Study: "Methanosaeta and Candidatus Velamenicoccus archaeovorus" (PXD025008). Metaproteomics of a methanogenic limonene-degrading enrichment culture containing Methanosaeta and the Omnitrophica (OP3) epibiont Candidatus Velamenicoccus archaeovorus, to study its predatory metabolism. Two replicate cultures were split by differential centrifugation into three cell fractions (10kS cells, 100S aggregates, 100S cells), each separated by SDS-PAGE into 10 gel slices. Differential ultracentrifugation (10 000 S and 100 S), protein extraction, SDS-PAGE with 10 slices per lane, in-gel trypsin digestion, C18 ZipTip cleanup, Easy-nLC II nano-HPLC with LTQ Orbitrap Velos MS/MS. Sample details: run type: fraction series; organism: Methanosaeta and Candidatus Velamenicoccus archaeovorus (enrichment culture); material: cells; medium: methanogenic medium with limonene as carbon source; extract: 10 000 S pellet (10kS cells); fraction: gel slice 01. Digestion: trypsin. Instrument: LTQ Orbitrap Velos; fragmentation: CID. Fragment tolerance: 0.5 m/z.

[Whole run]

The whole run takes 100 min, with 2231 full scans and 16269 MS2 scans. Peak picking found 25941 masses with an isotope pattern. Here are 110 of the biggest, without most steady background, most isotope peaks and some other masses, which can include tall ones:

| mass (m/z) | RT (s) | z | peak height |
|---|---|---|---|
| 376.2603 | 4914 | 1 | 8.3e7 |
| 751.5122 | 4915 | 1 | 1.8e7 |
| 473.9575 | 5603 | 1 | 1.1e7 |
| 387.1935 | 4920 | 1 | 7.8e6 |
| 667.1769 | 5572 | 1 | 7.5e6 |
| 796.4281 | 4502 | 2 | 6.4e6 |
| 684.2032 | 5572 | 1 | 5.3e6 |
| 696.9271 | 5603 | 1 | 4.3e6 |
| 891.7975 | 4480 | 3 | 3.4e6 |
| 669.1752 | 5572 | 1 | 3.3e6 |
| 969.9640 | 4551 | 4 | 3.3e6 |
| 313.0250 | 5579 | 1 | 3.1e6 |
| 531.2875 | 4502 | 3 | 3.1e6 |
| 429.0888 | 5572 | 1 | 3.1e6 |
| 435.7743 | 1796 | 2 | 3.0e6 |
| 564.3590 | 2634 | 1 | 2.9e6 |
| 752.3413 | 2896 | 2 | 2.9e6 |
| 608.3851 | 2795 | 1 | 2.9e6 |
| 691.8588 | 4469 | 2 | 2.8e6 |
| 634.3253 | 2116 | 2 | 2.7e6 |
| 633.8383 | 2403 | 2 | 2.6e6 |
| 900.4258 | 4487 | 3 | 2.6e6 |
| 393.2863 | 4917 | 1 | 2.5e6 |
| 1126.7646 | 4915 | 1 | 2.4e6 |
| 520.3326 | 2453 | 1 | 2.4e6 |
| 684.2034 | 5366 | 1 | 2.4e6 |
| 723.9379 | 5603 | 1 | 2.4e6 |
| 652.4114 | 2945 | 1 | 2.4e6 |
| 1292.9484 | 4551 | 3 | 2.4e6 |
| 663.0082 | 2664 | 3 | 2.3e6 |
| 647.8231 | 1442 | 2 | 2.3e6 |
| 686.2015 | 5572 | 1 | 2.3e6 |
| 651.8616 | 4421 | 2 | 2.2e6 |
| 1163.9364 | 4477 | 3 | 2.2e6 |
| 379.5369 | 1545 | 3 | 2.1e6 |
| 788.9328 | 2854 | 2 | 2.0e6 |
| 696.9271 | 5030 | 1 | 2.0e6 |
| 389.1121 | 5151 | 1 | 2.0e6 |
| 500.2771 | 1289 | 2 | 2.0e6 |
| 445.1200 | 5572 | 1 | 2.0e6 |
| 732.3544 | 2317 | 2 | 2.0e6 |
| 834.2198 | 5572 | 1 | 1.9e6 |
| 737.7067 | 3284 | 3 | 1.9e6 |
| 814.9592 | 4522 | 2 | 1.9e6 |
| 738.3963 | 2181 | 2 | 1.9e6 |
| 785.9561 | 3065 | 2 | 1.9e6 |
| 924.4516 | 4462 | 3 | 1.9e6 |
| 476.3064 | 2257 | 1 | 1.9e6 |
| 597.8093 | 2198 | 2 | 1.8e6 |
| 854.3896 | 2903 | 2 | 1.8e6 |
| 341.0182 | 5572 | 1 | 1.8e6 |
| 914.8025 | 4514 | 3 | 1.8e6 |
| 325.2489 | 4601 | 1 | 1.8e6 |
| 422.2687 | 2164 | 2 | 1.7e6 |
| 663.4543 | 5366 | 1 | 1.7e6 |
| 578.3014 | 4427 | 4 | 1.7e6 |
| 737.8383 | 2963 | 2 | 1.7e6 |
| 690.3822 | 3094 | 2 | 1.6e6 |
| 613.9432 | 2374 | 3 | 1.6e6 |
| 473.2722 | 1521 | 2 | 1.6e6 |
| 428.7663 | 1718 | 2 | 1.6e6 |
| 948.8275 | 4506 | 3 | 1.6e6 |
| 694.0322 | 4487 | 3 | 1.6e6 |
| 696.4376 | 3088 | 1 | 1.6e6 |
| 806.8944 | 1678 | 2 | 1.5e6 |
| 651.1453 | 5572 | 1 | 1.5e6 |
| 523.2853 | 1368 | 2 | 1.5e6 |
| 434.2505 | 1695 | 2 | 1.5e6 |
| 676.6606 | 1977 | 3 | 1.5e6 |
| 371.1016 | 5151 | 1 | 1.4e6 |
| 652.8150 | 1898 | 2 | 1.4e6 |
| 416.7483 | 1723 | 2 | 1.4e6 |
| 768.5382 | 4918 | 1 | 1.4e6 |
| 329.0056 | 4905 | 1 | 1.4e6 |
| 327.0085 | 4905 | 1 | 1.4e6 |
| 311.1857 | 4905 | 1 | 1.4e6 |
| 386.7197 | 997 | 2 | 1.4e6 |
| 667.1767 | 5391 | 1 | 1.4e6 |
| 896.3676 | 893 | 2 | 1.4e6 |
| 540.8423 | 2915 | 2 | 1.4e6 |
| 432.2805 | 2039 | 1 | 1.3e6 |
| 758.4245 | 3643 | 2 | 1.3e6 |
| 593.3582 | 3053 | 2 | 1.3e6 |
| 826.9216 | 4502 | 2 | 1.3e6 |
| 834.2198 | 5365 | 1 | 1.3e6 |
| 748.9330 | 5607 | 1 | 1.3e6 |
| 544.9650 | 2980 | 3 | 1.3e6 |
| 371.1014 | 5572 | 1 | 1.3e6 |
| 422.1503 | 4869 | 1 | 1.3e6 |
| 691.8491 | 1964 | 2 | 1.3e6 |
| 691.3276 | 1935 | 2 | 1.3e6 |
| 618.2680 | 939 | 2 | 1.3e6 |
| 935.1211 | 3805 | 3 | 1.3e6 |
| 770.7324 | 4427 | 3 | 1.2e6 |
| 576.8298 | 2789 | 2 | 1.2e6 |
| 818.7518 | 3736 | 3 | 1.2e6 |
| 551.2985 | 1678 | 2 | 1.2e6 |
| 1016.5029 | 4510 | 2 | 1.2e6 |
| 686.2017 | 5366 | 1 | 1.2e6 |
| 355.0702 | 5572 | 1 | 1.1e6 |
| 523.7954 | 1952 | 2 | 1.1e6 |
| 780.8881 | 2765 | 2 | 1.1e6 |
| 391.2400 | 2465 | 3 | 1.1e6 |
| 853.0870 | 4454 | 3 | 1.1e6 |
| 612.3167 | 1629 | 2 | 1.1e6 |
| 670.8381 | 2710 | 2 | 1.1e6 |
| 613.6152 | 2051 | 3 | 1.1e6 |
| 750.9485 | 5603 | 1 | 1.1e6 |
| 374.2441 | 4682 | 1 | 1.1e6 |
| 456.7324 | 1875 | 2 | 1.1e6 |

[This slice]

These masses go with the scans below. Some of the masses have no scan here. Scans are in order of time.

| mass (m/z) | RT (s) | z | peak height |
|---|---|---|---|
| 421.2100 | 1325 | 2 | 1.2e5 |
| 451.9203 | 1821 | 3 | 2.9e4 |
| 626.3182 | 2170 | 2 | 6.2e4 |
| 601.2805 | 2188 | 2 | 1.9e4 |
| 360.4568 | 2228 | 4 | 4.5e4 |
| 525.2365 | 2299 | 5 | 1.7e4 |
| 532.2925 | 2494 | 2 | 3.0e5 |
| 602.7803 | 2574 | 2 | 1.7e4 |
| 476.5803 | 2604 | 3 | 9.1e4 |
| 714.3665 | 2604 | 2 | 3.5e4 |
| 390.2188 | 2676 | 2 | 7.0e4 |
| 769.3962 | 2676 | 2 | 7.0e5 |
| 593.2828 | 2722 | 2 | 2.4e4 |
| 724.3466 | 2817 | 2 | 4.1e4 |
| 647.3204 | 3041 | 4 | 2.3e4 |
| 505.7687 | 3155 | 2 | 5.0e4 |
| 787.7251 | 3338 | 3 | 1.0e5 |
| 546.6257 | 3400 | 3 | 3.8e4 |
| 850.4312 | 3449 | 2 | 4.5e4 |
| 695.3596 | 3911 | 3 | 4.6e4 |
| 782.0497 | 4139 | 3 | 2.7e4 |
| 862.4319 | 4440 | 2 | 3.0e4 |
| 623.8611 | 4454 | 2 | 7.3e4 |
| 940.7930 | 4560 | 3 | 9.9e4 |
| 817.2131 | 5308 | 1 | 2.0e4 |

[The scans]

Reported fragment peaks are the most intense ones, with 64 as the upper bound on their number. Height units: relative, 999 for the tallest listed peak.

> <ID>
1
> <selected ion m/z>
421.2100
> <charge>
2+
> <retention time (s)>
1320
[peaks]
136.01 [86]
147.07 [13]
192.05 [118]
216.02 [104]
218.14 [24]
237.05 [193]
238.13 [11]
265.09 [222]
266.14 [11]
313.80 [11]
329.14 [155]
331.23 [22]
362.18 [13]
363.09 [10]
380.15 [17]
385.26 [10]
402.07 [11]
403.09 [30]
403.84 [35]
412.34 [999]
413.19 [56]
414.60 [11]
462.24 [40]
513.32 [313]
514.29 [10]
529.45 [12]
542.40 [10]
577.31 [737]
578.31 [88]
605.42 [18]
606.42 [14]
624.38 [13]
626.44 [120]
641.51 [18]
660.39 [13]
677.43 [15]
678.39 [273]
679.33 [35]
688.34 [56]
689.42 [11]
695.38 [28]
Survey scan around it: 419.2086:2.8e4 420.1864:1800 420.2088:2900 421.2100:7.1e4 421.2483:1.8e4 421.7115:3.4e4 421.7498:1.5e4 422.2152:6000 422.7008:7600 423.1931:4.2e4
Ranked matches:
1. YTDMIAK: very high, 99%
Interpreted peaks: 218.14 is y2, 237.05 is a2, 265.09 is b2, 331.23 is y3, 412.34 is parent-18^2, 462.24 is y4, 577.31 is y5, 578.31 is y5 M+1, 678.39 is y6, 679.33 is y6 M+1, 695.38 is b6

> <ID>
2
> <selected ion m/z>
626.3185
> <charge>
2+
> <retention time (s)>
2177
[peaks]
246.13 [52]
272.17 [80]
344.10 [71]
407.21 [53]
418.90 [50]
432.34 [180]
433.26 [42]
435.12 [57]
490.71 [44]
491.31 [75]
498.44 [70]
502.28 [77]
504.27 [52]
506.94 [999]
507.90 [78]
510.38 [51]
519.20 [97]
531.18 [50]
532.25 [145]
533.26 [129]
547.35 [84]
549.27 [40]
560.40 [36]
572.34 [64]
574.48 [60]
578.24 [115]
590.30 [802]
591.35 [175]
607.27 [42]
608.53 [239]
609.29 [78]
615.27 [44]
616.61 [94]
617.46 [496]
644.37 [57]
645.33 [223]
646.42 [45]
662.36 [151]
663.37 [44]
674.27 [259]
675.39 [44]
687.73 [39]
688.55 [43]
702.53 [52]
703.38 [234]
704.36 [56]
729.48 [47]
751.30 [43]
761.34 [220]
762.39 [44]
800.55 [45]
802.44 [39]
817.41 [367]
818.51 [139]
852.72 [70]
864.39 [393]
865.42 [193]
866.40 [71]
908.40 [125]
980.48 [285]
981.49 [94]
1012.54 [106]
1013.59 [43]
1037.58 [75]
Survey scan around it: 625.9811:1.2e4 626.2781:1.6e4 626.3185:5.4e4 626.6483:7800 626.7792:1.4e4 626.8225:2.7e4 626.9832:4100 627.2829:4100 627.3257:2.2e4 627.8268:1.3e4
Ranked matches:
1. TGLYNLGTGEAR: very high, 99%
Interpreted peaks: 246.13 is y2, 272.17 is b3, 407.21 is a4, 432.34 is y4, 433.26 is y4 M+1, 490.71 is y9^2, 531.18 is b5-18, 532.25 is b5-17, 533.26 is y5, 547.35 is y10^2, 549.27 is b5, 572.34 is y6-18, 590.30 is y6, 591.35 is y6 M+1, 617.46 is parent-18^2, 644.37 is b6-18, 645.33 is b6-17, 646.42 is b6-17 M+1, 662.36 is b6, 663.37 is b6 M+1, 703.38 is y7, 704.36 is y7 M+1, 802.44 is b8-18, 817.41 is y8, 818.51 is y8 M+1, 980.48 is y9, 981.49 is y9 M+1

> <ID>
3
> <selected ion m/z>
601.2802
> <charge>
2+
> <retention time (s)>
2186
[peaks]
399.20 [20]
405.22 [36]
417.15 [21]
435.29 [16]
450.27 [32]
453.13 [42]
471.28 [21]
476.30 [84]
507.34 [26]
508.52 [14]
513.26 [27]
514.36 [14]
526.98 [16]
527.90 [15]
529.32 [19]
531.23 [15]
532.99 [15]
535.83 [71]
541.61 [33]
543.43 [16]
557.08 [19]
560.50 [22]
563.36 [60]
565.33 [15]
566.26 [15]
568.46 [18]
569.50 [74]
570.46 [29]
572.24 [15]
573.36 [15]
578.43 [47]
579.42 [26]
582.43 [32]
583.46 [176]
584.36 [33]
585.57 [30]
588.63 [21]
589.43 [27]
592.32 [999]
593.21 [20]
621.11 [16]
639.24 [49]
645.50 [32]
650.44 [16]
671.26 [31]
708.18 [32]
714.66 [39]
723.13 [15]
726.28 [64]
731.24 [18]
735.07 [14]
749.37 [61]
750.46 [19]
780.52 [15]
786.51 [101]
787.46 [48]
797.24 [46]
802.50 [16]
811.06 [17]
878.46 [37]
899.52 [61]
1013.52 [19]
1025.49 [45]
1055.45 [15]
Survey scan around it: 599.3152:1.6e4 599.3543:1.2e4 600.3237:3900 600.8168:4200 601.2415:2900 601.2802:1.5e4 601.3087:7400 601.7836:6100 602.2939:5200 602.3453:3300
Ranked matches:
1. KYLASWEM(ox)GT: very high, 99%
Interpreted peaks: 405.22 is b3, 453.13 is y4, 476.30 is b4, 563.36 is b5, 592.32 is parent-18^2, 639.24 is y5, 708.18 is y6-18, 726.28 is y6, 749.37 is b6, 750.46 is b6 M+1, 797.24 is y7, 878.46 is b7, 1025.49 is b8

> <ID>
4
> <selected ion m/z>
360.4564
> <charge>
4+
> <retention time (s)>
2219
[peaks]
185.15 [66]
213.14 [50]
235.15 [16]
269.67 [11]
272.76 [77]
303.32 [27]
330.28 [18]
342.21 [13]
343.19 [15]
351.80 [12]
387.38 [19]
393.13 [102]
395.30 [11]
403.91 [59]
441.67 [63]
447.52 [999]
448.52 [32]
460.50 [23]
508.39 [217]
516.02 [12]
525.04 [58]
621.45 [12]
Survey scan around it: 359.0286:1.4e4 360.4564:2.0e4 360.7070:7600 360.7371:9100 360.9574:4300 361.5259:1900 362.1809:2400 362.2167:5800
Ranked matches:
1. VYKELFDIQKR: very high, 99%
Interpreted peaks: 272.76 is y4^2, 303.32 is y2, 393.13 is y9^3, 403.91 is y6^2, 447.52 is y10^3, 460.50 is y7^2, 525.04 is y8^2

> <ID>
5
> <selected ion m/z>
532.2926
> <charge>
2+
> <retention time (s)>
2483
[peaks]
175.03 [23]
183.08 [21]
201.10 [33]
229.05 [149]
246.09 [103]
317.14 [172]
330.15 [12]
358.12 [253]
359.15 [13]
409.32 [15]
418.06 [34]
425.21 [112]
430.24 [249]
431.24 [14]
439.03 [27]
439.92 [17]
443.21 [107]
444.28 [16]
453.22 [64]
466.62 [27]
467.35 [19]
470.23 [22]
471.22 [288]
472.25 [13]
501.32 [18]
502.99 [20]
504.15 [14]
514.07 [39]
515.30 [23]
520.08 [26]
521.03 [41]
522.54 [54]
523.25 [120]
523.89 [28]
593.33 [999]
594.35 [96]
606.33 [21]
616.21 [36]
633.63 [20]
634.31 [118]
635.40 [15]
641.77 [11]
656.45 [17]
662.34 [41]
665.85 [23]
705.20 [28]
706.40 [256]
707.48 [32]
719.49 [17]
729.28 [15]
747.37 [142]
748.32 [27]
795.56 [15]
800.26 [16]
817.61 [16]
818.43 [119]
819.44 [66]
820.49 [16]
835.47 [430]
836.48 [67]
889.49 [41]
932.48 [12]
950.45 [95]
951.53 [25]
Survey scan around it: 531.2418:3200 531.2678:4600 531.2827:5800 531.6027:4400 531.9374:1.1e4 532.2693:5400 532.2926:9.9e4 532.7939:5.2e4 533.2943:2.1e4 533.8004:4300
Ranked matches:
1. IDEIYLAAR: very high, 99%
Interpreted peaks: 175.03 is y1, 201.10 is a2, 229.05 is b2, 246.09 is y2, 317.14 is y3, 358.12 is b3, 359.15 is b3 M+1, 430.24 is y4, 431.24 is y4 M+1, 443.21 is a4, 453.22 is b4-18, 471.22 is b4, 472.25 is b4 M+1, 523.25 is parent-18^2, 593.33 is y5, 594.35 is y5 M+1, 606.33 is a5, 616.21 is b5-18, 634.31 is b5, 635.40 is b5 M+1, 706.40 is y6, 707.48 is y6 M+1, 747.37 is b6, 748.32 is b6 M+1, 818.43 is b7, 819.44 is b7 M+1, 835.47 is y7, 836.48 is y7 M+1, 889.49 is b8, 950.45 is y8, 951.53 is y8 M+1

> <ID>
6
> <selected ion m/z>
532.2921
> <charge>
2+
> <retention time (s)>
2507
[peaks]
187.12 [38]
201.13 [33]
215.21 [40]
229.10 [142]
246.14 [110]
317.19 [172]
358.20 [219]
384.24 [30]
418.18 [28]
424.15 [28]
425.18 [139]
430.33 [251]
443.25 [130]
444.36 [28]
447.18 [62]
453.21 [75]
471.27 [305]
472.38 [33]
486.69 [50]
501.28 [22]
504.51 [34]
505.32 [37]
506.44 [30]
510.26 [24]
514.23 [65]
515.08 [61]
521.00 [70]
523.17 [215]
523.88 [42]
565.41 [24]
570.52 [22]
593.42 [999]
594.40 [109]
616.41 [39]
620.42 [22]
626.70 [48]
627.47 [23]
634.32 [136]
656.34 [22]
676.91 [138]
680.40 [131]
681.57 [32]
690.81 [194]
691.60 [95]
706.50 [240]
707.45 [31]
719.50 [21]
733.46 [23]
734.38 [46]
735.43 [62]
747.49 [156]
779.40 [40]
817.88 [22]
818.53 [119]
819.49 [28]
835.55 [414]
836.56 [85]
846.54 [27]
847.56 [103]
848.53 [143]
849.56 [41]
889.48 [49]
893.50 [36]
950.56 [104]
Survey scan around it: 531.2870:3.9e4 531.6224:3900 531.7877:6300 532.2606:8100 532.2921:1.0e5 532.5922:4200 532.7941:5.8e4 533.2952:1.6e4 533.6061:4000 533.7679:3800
The same precursor as scan 5 and at about the same time. Shared peaks include that scan's b8, y2, y3, y4, y5, y6, y7 and y8.
Ranked matches:
1. IDEIYLAAR: very high, 99%
Interpreted peaks: 201.13 is a2, 229.10 is b2, 246.14 is y2, 317.19 is y3, 358.20 is b3, 430.33 is y4, 453.21 is b4-18, 471.27 is b4, 472.38 is b4 M+1, 523.17 is parent-18^2, 593.42 is y5, 594.40 is y5 M+1, 616.41 is b5-18, 634.32 is b5, 706.50 is y6, 707.45 is y6 M+1, 719.50 is a6, 747.49 is b6, 818.53 is b7, 819.49 is b7 M+1, 835.55 is y7, 836.56 is y7 M+1, 889.48 is b8, 950.56 is y8

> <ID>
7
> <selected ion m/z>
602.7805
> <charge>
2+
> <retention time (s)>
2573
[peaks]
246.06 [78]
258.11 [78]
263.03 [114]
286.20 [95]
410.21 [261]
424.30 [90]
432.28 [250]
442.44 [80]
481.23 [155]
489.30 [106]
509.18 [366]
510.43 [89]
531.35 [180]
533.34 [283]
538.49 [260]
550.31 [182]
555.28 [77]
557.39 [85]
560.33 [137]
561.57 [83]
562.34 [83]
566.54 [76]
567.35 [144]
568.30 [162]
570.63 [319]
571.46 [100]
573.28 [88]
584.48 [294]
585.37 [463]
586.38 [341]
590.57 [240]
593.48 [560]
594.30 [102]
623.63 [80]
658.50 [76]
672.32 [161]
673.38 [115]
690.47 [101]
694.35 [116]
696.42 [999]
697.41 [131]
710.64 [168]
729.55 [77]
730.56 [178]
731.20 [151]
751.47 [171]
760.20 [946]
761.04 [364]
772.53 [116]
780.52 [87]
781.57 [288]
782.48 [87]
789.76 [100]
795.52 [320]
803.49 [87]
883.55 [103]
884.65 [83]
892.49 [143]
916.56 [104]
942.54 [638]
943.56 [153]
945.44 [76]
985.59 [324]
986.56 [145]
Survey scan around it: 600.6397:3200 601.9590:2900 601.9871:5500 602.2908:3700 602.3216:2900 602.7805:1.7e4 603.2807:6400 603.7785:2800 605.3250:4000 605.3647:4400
Ranked matches:
1. DM(ox)FVYGTDLK: very high, 99%
Interpreted peaks: 246.06 is b2-17, 258.11 is y5-18^2, 263.03 is b2, 410.21 is b3, 481.23 is a4, 509.18 is b4, 533.34 is y5, 593.48 is parent-18^2, 672.32 is b5, 696.42 is y6, 697.41 is y6 M+1, 795.52 is y7, 942.54 is y8, 943.56 is y8 M+1, 945.44 is b8

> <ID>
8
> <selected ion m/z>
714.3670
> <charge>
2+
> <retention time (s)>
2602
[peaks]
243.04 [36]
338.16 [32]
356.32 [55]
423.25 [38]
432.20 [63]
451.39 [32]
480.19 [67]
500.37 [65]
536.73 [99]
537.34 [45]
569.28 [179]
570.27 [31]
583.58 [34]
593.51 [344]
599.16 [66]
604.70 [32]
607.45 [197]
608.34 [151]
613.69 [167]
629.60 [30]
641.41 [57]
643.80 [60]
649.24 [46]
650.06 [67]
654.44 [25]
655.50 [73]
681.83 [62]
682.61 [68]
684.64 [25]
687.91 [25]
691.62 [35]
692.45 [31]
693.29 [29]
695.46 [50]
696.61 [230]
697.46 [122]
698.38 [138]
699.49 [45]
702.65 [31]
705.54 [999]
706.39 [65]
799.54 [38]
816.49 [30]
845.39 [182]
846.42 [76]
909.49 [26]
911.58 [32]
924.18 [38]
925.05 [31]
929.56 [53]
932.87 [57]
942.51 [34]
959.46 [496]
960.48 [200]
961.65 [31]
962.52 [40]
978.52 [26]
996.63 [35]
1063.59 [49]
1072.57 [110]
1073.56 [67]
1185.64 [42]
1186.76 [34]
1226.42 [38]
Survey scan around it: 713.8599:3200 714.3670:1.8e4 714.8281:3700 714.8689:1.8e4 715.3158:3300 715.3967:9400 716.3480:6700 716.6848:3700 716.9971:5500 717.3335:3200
Ranked matches:
1. EILINFEHQER: very high, 99%
Interpreted peaks: 338.16 is b3-18, 356.32 is b3, 423.25 is y6^2, 432.20 is y3, 451.39 is b4-18, 480.19 is y7^2, 536.73 is y8^2, 569.28 is y4, 570.27 is y4 M+1, 593.51 is y9^2, 698.38 is y5, 699.49 is y5 M+1, 705.54 is parent-18^2, 845.39 is y6, 846.42 is y6 M+1, 942.51 is y7-17, 959.46 is y7, 960.48 is y7 M+1, 978.52 is b8-18, 996.63 is b8, 1072.57 is y8, 1073.56 is y8 M+1, 1185.64 is y9, 1186.76 is y9 M+1

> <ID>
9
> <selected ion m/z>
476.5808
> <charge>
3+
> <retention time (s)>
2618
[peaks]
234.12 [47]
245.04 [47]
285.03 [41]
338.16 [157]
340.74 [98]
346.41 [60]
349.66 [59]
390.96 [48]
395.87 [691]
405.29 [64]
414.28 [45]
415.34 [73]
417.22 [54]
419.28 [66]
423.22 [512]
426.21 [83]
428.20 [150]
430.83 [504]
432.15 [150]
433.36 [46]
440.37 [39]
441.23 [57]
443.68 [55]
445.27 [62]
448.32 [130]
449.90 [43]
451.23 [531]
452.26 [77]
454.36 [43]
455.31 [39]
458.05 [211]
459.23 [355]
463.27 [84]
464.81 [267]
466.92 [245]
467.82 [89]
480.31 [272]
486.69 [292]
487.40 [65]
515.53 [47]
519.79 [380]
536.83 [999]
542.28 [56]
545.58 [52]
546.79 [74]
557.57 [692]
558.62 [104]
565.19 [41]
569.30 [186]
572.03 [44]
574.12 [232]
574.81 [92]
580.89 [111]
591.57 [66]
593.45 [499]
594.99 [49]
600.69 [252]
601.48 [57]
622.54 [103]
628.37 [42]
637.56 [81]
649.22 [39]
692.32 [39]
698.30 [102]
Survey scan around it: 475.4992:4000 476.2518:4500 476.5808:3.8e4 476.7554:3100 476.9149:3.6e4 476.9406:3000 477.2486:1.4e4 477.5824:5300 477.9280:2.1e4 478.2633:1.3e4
The same neutral mass as scan 8, at another charge and at about the same time. Shared peaks include scan 8's y3, y4, y5, y6^2, y7^2, y8^2 and y9^2.
Ranked matches:
1. EILINFEHQER: very high, 99%
Interpreted peaks: 338.16 is b3-18, 349.66 is y5^2, 395.87 is y9^3, 423.22 is y6^2, 432.15 is y3, 451.23 is b4-18, 452.26 is b4-18 M+1, 480.31 is y7^2, 536.83 is y8^2, 569.30 is y4, 593.45 is y9^2, 698.30 is y5

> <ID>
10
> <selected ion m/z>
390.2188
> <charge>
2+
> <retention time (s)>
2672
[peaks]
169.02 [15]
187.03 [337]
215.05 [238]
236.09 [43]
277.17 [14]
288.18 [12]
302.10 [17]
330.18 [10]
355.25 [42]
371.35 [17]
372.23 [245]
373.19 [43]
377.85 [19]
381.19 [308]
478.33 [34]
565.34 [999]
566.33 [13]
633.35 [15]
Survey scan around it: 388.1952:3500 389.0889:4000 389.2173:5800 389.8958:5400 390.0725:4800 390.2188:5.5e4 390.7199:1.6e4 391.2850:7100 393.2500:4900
Ranked matches:
1. DVSAFLK: very high, 98%
Interpreted peaks: 187.03 is a2, 215.05 is b2, 302.10 is b3, 355.25 is b4-18, 373.19 is b4, 381.19 is parent-18^2, 478.33 is y4, 565.34 is y5, 566.33 is y5 M+1, 633.35 is b6

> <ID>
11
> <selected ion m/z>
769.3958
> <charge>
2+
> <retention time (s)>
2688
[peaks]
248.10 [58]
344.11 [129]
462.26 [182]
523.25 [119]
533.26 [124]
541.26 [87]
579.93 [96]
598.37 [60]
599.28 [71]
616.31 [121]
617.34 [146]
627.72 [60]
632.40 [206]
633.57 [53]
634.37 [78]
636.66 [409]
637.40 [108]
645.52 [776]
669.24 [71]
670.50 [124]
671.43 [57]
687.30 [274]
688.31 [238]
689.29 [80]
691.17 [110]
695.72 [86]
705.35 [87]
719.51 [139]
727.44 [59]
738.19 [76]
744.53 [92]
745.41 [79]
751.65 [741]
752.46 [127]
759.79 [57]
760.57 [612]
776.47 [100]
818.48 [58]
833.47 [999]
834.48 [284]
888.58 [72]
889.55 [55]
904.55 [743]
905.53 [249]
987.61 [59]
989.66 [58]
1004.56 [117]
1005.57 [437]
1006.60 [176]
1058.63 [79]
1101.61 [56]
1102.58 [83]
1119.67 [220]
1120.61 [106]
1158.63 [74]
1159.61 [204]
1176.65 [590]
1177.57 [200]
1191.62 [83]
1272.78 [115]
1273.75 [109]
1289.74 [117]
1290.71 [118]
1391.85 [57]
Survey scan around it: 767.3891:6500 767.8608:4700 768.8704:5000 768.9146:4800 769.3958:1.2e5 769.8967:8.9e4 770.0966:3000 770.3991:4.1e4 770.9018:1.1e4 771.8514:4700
Ranked matches:
1. KFAADGEKETQSVK: moderate, 75%
2. other: very low, 25%
Interpreted peaks: 248.10 is a2, 533.26 is b5, 691.17 is y6, 705.35 is y13^2, 719.51 is b7, 760.57 is parent-18^2, 987.61 is y9-18, 1005.57 is y9, 1006.60 is y9 M+1, 1102.58 is y10-18, 1191.62 is y11

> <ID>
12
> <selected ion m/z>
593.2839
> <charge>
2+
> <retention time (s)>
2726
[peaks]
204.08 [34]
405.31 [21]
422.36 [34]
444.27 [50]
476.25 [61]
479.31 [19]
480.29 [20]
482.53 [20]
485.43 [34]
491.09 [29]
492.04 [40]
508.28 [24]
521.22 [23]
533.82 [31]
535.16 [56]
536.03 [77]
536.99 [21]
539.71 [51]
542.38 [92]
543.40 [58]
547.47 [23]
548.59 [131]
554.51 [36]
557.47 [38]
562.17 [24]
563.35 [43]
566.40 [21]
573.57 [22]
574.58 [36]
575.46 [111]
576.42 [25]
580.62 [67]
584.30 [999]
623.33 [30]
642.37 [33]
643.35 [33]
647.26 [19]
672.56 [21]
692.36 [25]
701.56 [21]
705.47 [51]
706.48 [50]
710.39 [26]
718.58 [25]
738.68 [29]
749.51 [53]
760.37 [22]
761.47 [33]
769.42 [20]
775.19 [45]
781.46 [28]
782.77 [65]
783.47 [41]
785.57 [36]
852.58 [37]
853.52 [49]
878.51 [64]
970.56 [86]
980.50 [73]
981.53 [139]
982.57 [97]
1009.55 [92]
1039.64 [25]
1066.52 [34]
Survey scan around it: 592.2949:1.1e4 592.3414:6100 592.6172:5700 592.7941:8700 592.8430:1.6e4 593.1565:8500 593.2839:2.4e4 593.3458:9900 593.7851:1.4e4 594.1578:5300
Compared with scan 3, the neutral mass is about 15.99 Da lighter. The peaks in common include that scan's b3, b4, b5, b6 and b7. Moved by the same mass: that scan's b8 to 1009.55, y5 to 623.33, y6 to 710.39, y7 to 781.46.
Ranked matches:
1. KYLASWEMGT: very high, 99%
Interpreted peaks: 405.31 is b3, 476.25 is b4, 563.35 is b5, 584.30 is parent-18^2, 623.33 is y5, 692.36 is y6-18, 710.39 is y6, 749.51 is b6, 781.46 is y7, 878.51 is b7, 981.53 is a8, 1009.55 is b8, 1066.52 is b9

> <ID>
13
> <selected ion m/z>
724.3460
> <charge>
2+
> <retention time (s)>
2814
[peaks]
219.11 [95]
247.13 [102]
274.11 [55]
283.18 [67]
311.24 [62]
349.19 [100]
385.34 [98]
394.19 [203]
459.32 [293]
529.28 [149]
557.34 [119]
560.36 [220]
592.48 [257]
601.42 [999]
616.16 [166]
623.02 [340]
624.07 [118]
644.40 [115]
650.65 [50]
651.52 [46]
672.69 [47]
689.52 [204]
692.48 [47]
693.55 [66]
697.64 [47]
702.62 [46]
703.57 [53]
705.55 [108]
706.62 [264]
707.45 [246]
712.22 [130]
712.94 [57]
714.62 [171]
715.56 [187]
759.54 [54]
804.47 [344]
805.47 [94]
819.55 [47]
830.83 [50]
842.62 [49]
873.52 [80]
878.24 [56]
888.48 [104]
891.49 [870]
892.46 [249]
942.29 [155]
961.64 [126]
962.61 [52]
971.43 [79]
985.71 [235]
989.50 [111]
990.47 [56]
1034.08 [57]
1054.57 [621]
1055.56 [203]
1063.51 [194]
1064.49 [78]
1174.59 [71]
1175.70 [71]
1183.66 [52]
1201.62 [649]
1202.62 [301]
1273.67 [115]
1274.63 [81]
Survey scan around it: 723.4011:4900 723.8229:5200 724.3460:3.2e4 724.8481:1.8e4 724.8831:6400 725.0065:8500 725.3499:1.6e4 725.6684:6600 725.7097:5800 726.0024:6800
Ranked matches:
1. FVFYSDETGQVR: very high, 99%
Interpreted peaks: 219.11 is a2, 247.13 is b2, 274.11 is y2, 385.34 is y3-17, 394.19 is b3, 459.32 is y4, 529.28 is a4, 557.34 is b4, 560.36 is y5, 592.48 is y10-18^2, 601.42 is y10^2, 644.40 is b5, 689.52 is y6, 715.56 is parent-18^2, 759.54 is b6, 804.47 is y7, 805.47 is y7 M+1, 873.52 is y8-18, 888.48 is b7, 891.49 is y8, 892.46 is y8 M+1, 971.43 is b8-18, 989.50 is b8, 990.47 is b8 M+1, 1054.57 is y9, 1055.56 is y9 M+1, 1174.59 is b10, 1183.66 is y10-18, 1201.62 is y10, 1202.62 is y10 M+1, 1273.67 is b11, 1274.63 is b11 M+1

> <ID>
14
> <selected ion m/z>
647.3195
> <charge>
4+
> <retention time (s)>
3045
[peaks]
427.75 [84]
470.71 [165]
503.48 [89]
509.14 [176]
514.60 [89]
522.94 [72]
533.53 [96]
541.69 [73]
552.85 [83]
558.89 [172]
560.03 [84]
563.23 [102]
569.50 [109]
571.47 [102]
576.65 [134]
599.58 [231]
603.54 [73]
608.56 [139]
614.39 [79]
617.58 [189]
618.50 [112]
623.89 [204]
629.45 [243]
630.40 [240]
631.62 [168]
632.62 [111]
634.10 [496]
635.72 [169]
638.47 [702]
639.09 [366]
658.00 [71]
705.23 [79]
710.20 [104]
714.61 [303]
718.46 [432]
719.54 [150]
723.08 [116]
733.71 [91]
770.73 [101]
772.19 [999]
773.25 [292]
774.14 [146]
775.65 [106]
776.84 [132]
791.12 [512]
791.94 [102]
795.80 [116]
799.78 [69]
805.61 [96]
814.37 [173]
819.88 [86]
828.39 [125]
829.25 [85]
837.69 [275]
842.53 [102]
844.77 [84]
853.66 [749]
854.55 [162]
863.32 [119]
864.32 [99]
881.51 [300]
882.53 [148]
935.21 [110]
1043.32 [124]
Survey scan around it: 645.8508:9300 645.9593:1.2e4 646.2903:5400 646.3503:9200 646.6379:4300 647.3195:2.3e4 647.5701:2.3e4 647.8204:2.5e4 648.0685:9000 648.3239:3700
Ranked matches:
1. RATTKPDDLAQTEDYYTDLELK: very high, 99%
Interpreted peaks: 522.94 is y8^2, 599.58 is b11^2, 617.58 is y5, 638.47 is b6-17, 714.61 is b13^2, 718.46 is y6, 719.54 is y6 M+1, 772.19 is b14^2, 853.66 is b15^2, 881.51 is y7, 882.53 is y7 M+1, 935.21 is b16^2, 1043.32 is b18^2

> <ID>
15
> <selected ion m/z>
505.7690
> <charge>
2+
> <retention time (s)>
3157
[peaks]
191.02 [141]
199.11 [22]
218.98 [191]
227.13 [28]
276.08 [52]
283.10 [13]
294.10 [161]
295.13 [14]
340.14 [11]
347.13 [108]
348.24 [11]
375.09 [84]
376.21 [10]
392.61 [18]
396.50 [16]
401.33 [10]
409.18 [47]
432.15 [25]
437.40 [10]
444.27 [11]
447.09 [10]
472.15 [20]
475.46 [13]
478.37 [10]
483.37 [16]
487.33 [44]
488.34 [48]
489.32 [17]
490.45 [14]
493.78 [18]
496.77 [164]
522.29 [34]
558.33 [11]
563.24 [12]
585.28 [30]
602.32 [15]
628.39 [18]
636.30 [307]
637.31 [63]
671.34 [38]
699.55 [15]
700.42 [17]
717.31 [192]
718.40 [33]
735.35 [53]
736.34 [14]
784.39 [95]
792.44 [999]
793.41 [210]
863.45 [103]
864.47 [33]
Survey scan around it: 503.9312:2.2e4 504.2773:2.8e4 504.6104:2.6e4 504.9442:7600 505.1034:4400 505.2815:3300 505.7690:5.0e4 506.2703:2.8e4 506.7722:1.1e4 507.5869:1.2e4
Ranked matches:
1. FAGVNLDFK: very high, 99%
Interpreted peaks: 191.02 is a2, 218.98 is b2, 276.08 is b3, 294.10 is y2, 347.13 is a4, 375.09 is b4, 376.21 is b4 M+1, 409.18 is y3, 432.15 is y8^2, 472.15 is b5-17, 496.77 is parent-18^2, 522.29 is y4, 585.28 is b6-17, 636.30 is y5, 637.31 is y5 M+1, 717.31 is b7, 735.35 is y6, 736.34 is y6 M+1, 792.44 is y7, 793.41 is y7 M+1, 863.45 is y8

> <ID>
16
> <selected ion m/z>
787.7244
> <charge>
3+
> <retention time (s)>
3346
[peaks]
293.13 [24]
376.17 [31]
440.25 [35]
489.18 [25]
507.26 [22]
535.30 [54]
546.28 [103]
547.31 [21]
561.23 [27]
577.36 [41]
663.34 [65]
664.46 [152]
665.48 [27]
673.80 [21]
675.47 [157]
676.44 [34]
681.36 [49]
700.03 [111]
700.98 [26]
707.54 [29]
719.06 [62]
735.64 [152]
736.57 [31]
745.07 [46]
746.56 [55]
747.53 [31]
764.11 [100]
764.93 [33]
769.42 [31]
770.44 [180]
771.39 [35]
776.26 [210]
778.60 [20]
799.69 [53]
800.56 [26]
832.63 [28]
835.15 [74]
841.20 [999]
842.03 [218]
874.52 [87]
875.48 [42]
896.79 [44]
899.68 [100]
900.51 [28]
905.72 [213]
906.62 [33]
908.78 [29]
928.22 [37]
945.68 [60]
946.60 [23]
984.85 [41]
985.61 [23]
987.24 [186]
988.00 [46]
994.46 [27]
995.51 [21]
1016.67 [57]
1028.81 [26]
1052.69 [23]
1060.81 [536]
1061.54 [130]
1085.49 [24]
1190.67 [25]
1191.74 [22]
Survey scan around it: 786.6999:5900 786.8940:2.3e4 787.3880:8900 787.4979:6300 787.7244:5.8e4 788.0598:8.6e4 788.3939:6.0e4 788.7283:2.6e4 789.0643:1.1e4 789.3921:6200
Ranked matches:
1. QIFYEPFSPVHAAGAAEGISNR: very high, 99%
Interpreted peaks: 376.17 is y3, 546.28 is y5, 547.31 is y5 M+1, 577.36 is y12^2, 664.46 is b5-17 or b11-18^2, 675.47 is y6, 676.44 is y6 M+1, 681.36 is b5, 700.03 is b12-18^2, 719.06 is y15^2, 735.64 is b13-18^2, 746.56 is y7, 747.53 is y7 M+1, 764.11 is b14-18^2, 778.60 is b6, 841.20 is y17^2, 874.52 is y9, 875.48 is y9 M+1, 899.68 is b17-18^2, 905.72 is y18^2, 945.68 is y10, 946.60 is y10 M+1, 987.24 is y19^2, 1016.67 is y11, 1060.81 is y20^2, 1190.67 is b10-18

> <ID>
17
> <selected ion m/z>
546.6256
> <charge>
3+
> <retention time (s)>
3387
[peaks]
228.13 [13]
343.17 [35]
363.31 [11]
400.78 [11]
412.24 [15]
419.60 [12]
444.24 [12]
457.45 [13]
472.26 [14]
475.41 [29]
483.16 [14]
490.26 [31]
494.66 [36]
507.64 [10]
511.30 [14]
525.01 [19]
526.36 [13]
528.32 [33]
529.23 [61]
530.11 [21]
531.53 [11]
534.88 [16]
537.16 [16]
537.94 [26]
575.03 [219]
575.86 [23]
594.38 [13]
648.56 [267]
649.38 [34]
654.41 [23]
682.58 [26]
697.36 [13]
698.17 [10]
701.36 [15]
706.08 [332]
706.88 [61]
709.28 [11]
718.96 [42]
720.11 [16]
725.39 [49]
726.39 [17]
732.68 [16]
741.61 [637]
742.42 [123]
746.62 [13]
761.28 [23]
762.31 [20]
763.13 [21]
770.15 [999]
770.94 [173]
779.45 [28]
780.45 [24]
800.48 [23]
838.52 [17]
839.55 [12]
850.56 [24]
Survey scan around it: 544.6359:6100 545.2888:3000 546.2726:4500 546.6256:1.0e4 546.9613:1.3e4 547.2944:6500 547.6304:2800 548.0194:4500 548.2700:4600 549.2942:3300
Ranked matches:
1. VGADFPNVLAEIHQK: very high, 99%
Interpreted peaks: 343.17 is b4, 490.26 is b5, 575.03 is y10^2, 648.56 is y11^2, 654.41 is y5, 682.58 is b13^2, 706.08 is y12^2, 725.39 is y6, 726.39 is y6 M+1, 741.61 is y13^2, 770.15 is y14^2, 800.48 is b8

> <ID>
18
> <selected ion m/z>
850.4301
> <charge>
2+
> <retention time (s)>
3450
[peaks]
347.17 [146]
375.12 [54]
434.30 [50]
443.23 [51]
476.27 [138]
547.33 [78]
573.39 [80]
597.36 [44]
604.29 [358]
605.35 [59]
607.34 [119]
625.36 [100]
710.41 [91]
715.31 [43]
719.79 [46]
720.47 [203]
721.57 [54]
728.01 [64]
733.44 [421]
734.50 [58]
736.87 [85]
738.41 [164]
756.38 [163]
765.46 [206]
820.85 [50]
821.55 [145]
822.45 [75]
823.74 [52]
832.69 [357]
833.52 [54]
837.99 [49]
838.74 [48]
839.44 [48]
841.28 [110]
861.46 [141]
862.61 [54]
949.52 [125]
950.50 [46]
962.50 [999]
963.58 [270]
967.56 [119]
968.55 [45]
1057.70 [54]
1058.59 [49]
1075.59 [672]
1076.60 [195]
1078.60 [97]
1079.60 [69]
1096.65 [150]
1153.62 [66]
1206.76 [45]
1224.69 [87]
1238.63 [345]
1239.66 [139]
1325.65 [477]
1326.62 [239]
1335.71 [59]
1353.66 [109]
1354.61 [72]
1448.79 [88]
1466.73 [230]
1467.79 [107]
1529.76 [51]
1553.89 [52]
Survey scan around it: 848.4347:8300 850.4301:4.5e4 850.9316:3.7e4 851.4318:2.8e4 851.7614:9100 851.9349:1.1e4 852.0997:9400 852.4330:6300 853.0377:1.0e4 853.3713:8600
Ranked matches:
1. GIGFSYLTQEGAEISK: very high, 99%
Interpreted peaks: 347.17 is y3, 375.12 is b4, 434.30 is a5, 476.27 is y4, 547.33 is y5, 597.36 is a6, 604.29 is y6, 605.35 is y6 M+1, 607.34 is b6-18, 625.36 is b6, 710.41 is a7, 715.31 is y7-18, 720.47 is b7-18, 721.57 is b7-18 M+1, 728.01 is y13-18^2, 733.44 is y7, 734.50 is y7 M+1, 736.87 is y13^2, 738.41 is b7, 756.38 is y14-18^2, 765.46 is y14^2, 839.44 is b8, 841.28 is parent-18^2, 861.46 is y8, 862.61 is y8 M+1, 949.52 is b9-18, 962.50 is y9, 963.58 is y9 M+1, 967.56 is b9, 968.55 is b9 M+1, 1057.70 is y10-18, 1075.59 is y10, 1076.60 is y10 M+1, 1078.60 is b10-18, 1096.65 is b10, 1153.62 is b11, 1224.69 is b12, 1238.63 is y11, 1239.66 is y11 M+1, 1325.65 is y12, 1326.62 is y12 M+1, 1335.71 is b13-18, 1353.66 is b13, 1354.61 is b13 M+1, 1448.79 is b14-18, 1466.73 is b14, 1467.79 is b14 M+1, 1529.76 is y14, 1553.89 is b15

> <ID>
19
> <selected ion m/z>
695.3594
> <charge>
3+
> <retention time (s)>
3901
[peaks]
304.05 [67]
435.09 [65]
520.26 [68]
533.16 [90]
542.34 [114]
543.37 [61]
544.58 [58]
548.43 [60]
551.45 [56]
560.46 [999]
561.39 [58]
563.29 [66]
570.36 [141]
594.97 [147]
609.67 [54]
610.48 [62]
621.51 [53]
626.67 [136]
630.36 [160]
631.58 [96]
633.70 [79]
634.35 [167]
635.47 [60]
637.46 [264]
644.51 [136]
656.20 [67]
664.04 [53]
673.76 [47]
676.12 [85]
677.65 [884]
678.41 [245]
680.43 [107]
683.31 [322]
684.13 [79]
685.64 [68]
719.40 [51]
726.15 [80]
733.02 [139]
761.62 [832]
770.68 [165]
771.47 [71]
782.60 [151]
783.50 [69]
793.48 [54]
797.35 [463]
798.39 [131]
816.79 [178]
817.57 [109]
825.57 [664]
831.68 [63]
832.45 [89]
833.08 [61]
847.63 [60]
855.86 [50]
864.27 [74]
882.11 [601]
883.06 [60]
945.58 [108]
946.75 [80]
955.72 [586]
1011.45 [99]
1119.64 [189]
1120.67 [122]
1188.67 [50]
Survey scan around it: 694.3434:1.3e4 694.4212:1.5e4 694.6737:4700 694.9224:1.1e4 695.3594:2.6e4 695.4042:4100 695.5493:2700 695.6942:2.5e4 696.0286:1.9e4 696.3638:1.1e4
Ranked matches:
1. SSFLQGVLLKDVYNESER: very high, 99%
Interpreted peaks: 435.09 is b4, 520.26 is y4, 563.29 is b5, 570.36 is y9^2, 594.97 is b11^2, 626.67 is y10^2, 634.35 is y5, 635.47 is y5 M+1, 637.46 is y16^3, 644.51 is b12^2, 683.31 is y11^2, 719.40 is b7, 726.15 is b13^2, 733.02 is y12^2, 761.62 is y13^2, 797.35 is y6, 798.39 is y6 M+1, 825.57 is y14^2, 832.45 is b8, 847.63 is b15^2, 882.11 is y15^2, 945.58 is b9, 946.75 is b9 M+1, 955.72 is y16^2 or b17^2, 1011.45 is y8, 1188.67 is b11

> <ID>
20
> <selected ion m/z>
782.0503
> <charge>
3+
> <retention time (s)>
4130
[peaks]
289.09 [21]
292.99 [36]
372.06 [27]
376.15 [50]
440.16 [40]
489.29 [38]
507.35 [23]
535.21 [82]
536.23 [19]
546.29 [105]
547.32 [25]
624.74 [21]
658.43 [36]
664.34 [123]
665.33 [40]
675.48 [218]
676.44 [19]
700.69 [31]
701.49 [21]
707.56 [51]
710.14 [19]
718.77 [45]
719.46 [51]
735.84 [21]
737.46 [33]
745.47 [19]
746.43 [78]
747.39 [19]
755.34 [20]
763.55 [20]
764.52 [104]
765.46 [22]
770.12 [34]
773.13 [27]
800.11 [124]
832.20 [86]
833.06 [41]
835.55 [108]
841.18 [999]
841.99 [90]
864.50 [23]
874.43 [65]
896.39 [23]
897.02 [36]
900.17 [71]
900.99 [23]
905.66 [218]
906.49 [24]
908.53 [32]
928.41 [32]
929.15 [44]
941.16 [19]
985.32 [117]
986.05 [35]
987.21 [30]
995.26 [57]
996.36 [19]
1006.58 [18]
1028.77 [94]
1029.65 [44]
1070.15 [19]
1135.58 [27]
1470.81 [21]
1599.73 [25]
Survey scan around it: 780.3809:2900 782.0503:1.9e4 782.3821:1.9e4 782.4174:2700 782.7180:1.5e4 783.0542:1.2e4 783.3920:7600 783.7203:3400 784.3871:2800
Compared with scan 16, this peptide measures about 17.02 Da lighter. The peaks in common include that scan's y3, y5, y7, y9, y15^2, y17^2 and y18^2. Shifted by that mass: that scan's b5 to 664.34.
Ranked matches:
1. (pyro)-QIFYEPFSPVHAAGAAEGISNR: very high, 99%
Interpreted peaks: 289.09 is y2, 372.06 is b3, 376.15 is y3, 489.29 is y4, 535.21 is b4, 536.23 is b4 M+1, 546.29 is y5, 547.32 is y5 M+1, 664.34 is b5, 665.33 is b5 M+1, 675.48 is y14^2 or y6, 718.77 is y15^2, 735.84 is b13^2, 746.43 is y7, 747.39 is y7 M+1, 764.52 is b14^2, 800.11 is b15^2, 832.20 is y17-18^2, 835.55 is b16^2, 841.18 is y17^2, 874.43 is y9, 896.39 is y18-18^2, 905.66 is y18^2, 908.53 is b7, 985.32 is b19^2, 1028.77 is b20^2, 1135.58 is y12-18, 1470.81 is b13

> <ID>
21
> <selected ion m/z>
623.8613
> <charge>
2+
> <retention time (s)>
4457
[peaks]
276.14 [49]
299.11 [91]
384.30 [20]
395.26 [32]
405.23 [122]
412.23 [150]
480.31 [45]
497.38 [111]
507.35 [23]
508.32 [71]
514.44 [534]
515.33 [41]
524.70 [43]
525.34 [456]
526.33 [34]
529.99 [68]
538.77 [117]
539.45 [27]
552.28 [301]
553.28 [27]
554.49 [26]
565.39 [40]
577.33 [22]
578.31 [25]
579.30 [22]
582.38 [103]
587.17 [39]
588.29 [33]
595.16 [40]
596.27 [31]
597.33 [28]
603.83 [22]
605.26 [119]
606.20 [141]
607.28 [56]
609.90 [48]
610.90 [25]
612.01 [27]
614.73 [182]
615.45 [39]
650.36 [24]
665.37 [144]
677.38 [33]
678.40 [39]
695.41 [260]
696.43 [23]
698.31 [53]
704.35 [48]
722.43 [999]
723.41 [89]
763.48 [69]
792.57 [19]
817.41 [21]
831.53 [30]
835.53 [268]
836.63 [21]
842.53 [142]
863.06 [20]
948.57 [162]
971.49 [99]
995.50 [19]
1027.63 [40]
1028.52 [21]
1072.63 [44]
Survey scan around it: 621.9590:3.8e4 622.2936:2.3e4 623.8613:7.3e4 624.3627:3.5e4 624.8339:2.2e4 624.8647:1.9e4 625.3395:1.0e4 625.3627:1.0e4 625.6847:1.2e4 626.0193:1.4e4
Ranked matches:
1. GLQILGLFETR: very high, 99%
Interpreted peaks: 276.14 is y2, 299.11 is b3, 384.30 is a4, 395.26 is b4-17, 405.23 is y3, 412.23 is b4, 497.38 is a5, 507.35 is b5-18, 508.32 is b5-17, 525.34 is b5, 526.33 is b5 M+1, 538.77 is y9^2, 552.28 is y4, 553.28 is y4 M+1, 565.39 is b6-17, 582.38 is b6, 614.73 is parent-18^2, 665.37 is y5, 677.38 is b7-18, 678.40 is b7-17, 695.41 is b7, 696.43 is b7 M+1, 704.35 is y6-18, 722.43 is y6, 723.41 is y6 M+1, 817.41 is y7-18, 835.53 is y7, 836.63 is y7 M+1, 842.53 is b8, 948.57 is y8, 971.49 is b9, 1072.63 is b10

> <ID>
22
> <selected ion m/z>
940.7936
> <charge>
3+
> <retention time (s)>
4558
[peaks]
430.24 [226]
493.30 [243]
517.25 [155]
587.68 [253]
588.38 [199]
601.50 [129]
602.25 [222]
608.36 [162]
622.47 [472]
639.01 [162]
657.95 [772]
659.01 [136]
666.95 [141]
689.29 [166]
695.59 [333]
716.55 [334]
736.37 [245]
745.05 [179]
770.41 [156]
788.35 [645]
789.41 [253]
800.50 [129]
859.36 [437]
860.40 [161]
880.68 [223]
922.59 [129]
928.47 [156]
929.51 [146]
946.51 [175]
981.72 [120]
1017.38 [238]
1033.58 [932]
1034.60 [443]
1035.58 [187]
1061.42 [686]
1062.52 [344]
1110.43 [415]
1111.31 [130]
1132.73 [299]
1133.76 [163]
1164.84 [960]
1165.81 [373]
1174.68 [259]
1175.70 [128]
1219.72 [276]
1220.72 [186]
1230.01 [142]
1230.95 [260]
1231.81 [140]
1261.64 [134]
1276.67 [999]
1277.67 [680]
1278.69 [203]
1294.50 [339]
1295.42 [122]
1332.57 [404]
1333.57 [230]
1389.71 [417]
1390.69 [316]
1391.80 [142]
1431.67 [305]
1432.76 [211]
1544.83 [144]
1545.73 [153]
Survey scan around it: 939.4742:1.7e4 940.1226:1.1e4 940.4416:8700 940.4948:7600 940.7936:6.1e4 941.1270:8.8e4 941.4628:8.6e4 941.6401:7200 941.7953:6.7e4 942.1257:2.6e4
Ranked matches: unknown

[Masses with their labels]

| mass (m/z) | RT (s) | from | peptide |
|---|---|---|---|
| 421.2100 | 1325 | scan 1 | YTDMIAK |
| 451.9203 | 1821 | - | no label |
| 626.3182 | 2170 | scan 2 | TGLYNLGTGEAR |
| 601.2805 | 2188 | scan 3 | KYLASWEM(ox)GT |
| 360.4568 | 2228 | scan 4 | VYKELFDIQKR |
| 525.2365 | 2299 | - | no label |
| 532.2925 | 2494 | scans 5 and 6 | IDEIYLAAR |
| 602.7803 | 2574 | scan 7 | DM(ox)FVYGTDLK |
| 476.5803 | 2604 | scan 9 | EILINFEHQER |
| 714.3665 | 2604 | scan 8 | EILINFEHQER |
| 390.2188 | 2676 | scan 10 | DVSAFLK |
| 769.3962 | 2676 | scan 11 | KFAADGEKETQSVK (uncertain) |
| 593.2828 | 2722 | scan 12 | KYLASWEMGT |
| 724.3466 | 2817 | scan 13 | FVFYSDETGQVR |
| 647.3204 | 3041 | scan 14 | RATTKPDDLAQTEDYYTDLELK |
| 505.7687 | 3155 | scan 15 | FAGVNLDFK |
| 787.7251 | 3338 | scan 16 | QIFYEPFSPVHAAGAAEGISNR |
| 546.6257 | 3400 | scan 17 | VGADFPNVLAEIHQK |
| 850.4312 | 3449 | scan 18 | GIGFSYLTQEGAEISK |
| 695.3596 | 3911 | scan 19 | SSFLQGVLLKDVYNESER |
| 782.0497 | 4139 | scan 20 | (pyro)-QIFYEPFSPVHAAGAAEGISNR |
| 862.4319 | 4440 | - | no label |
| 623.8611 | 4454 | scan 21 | GLQILGLFETR |
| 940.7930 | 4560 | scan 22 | no label |
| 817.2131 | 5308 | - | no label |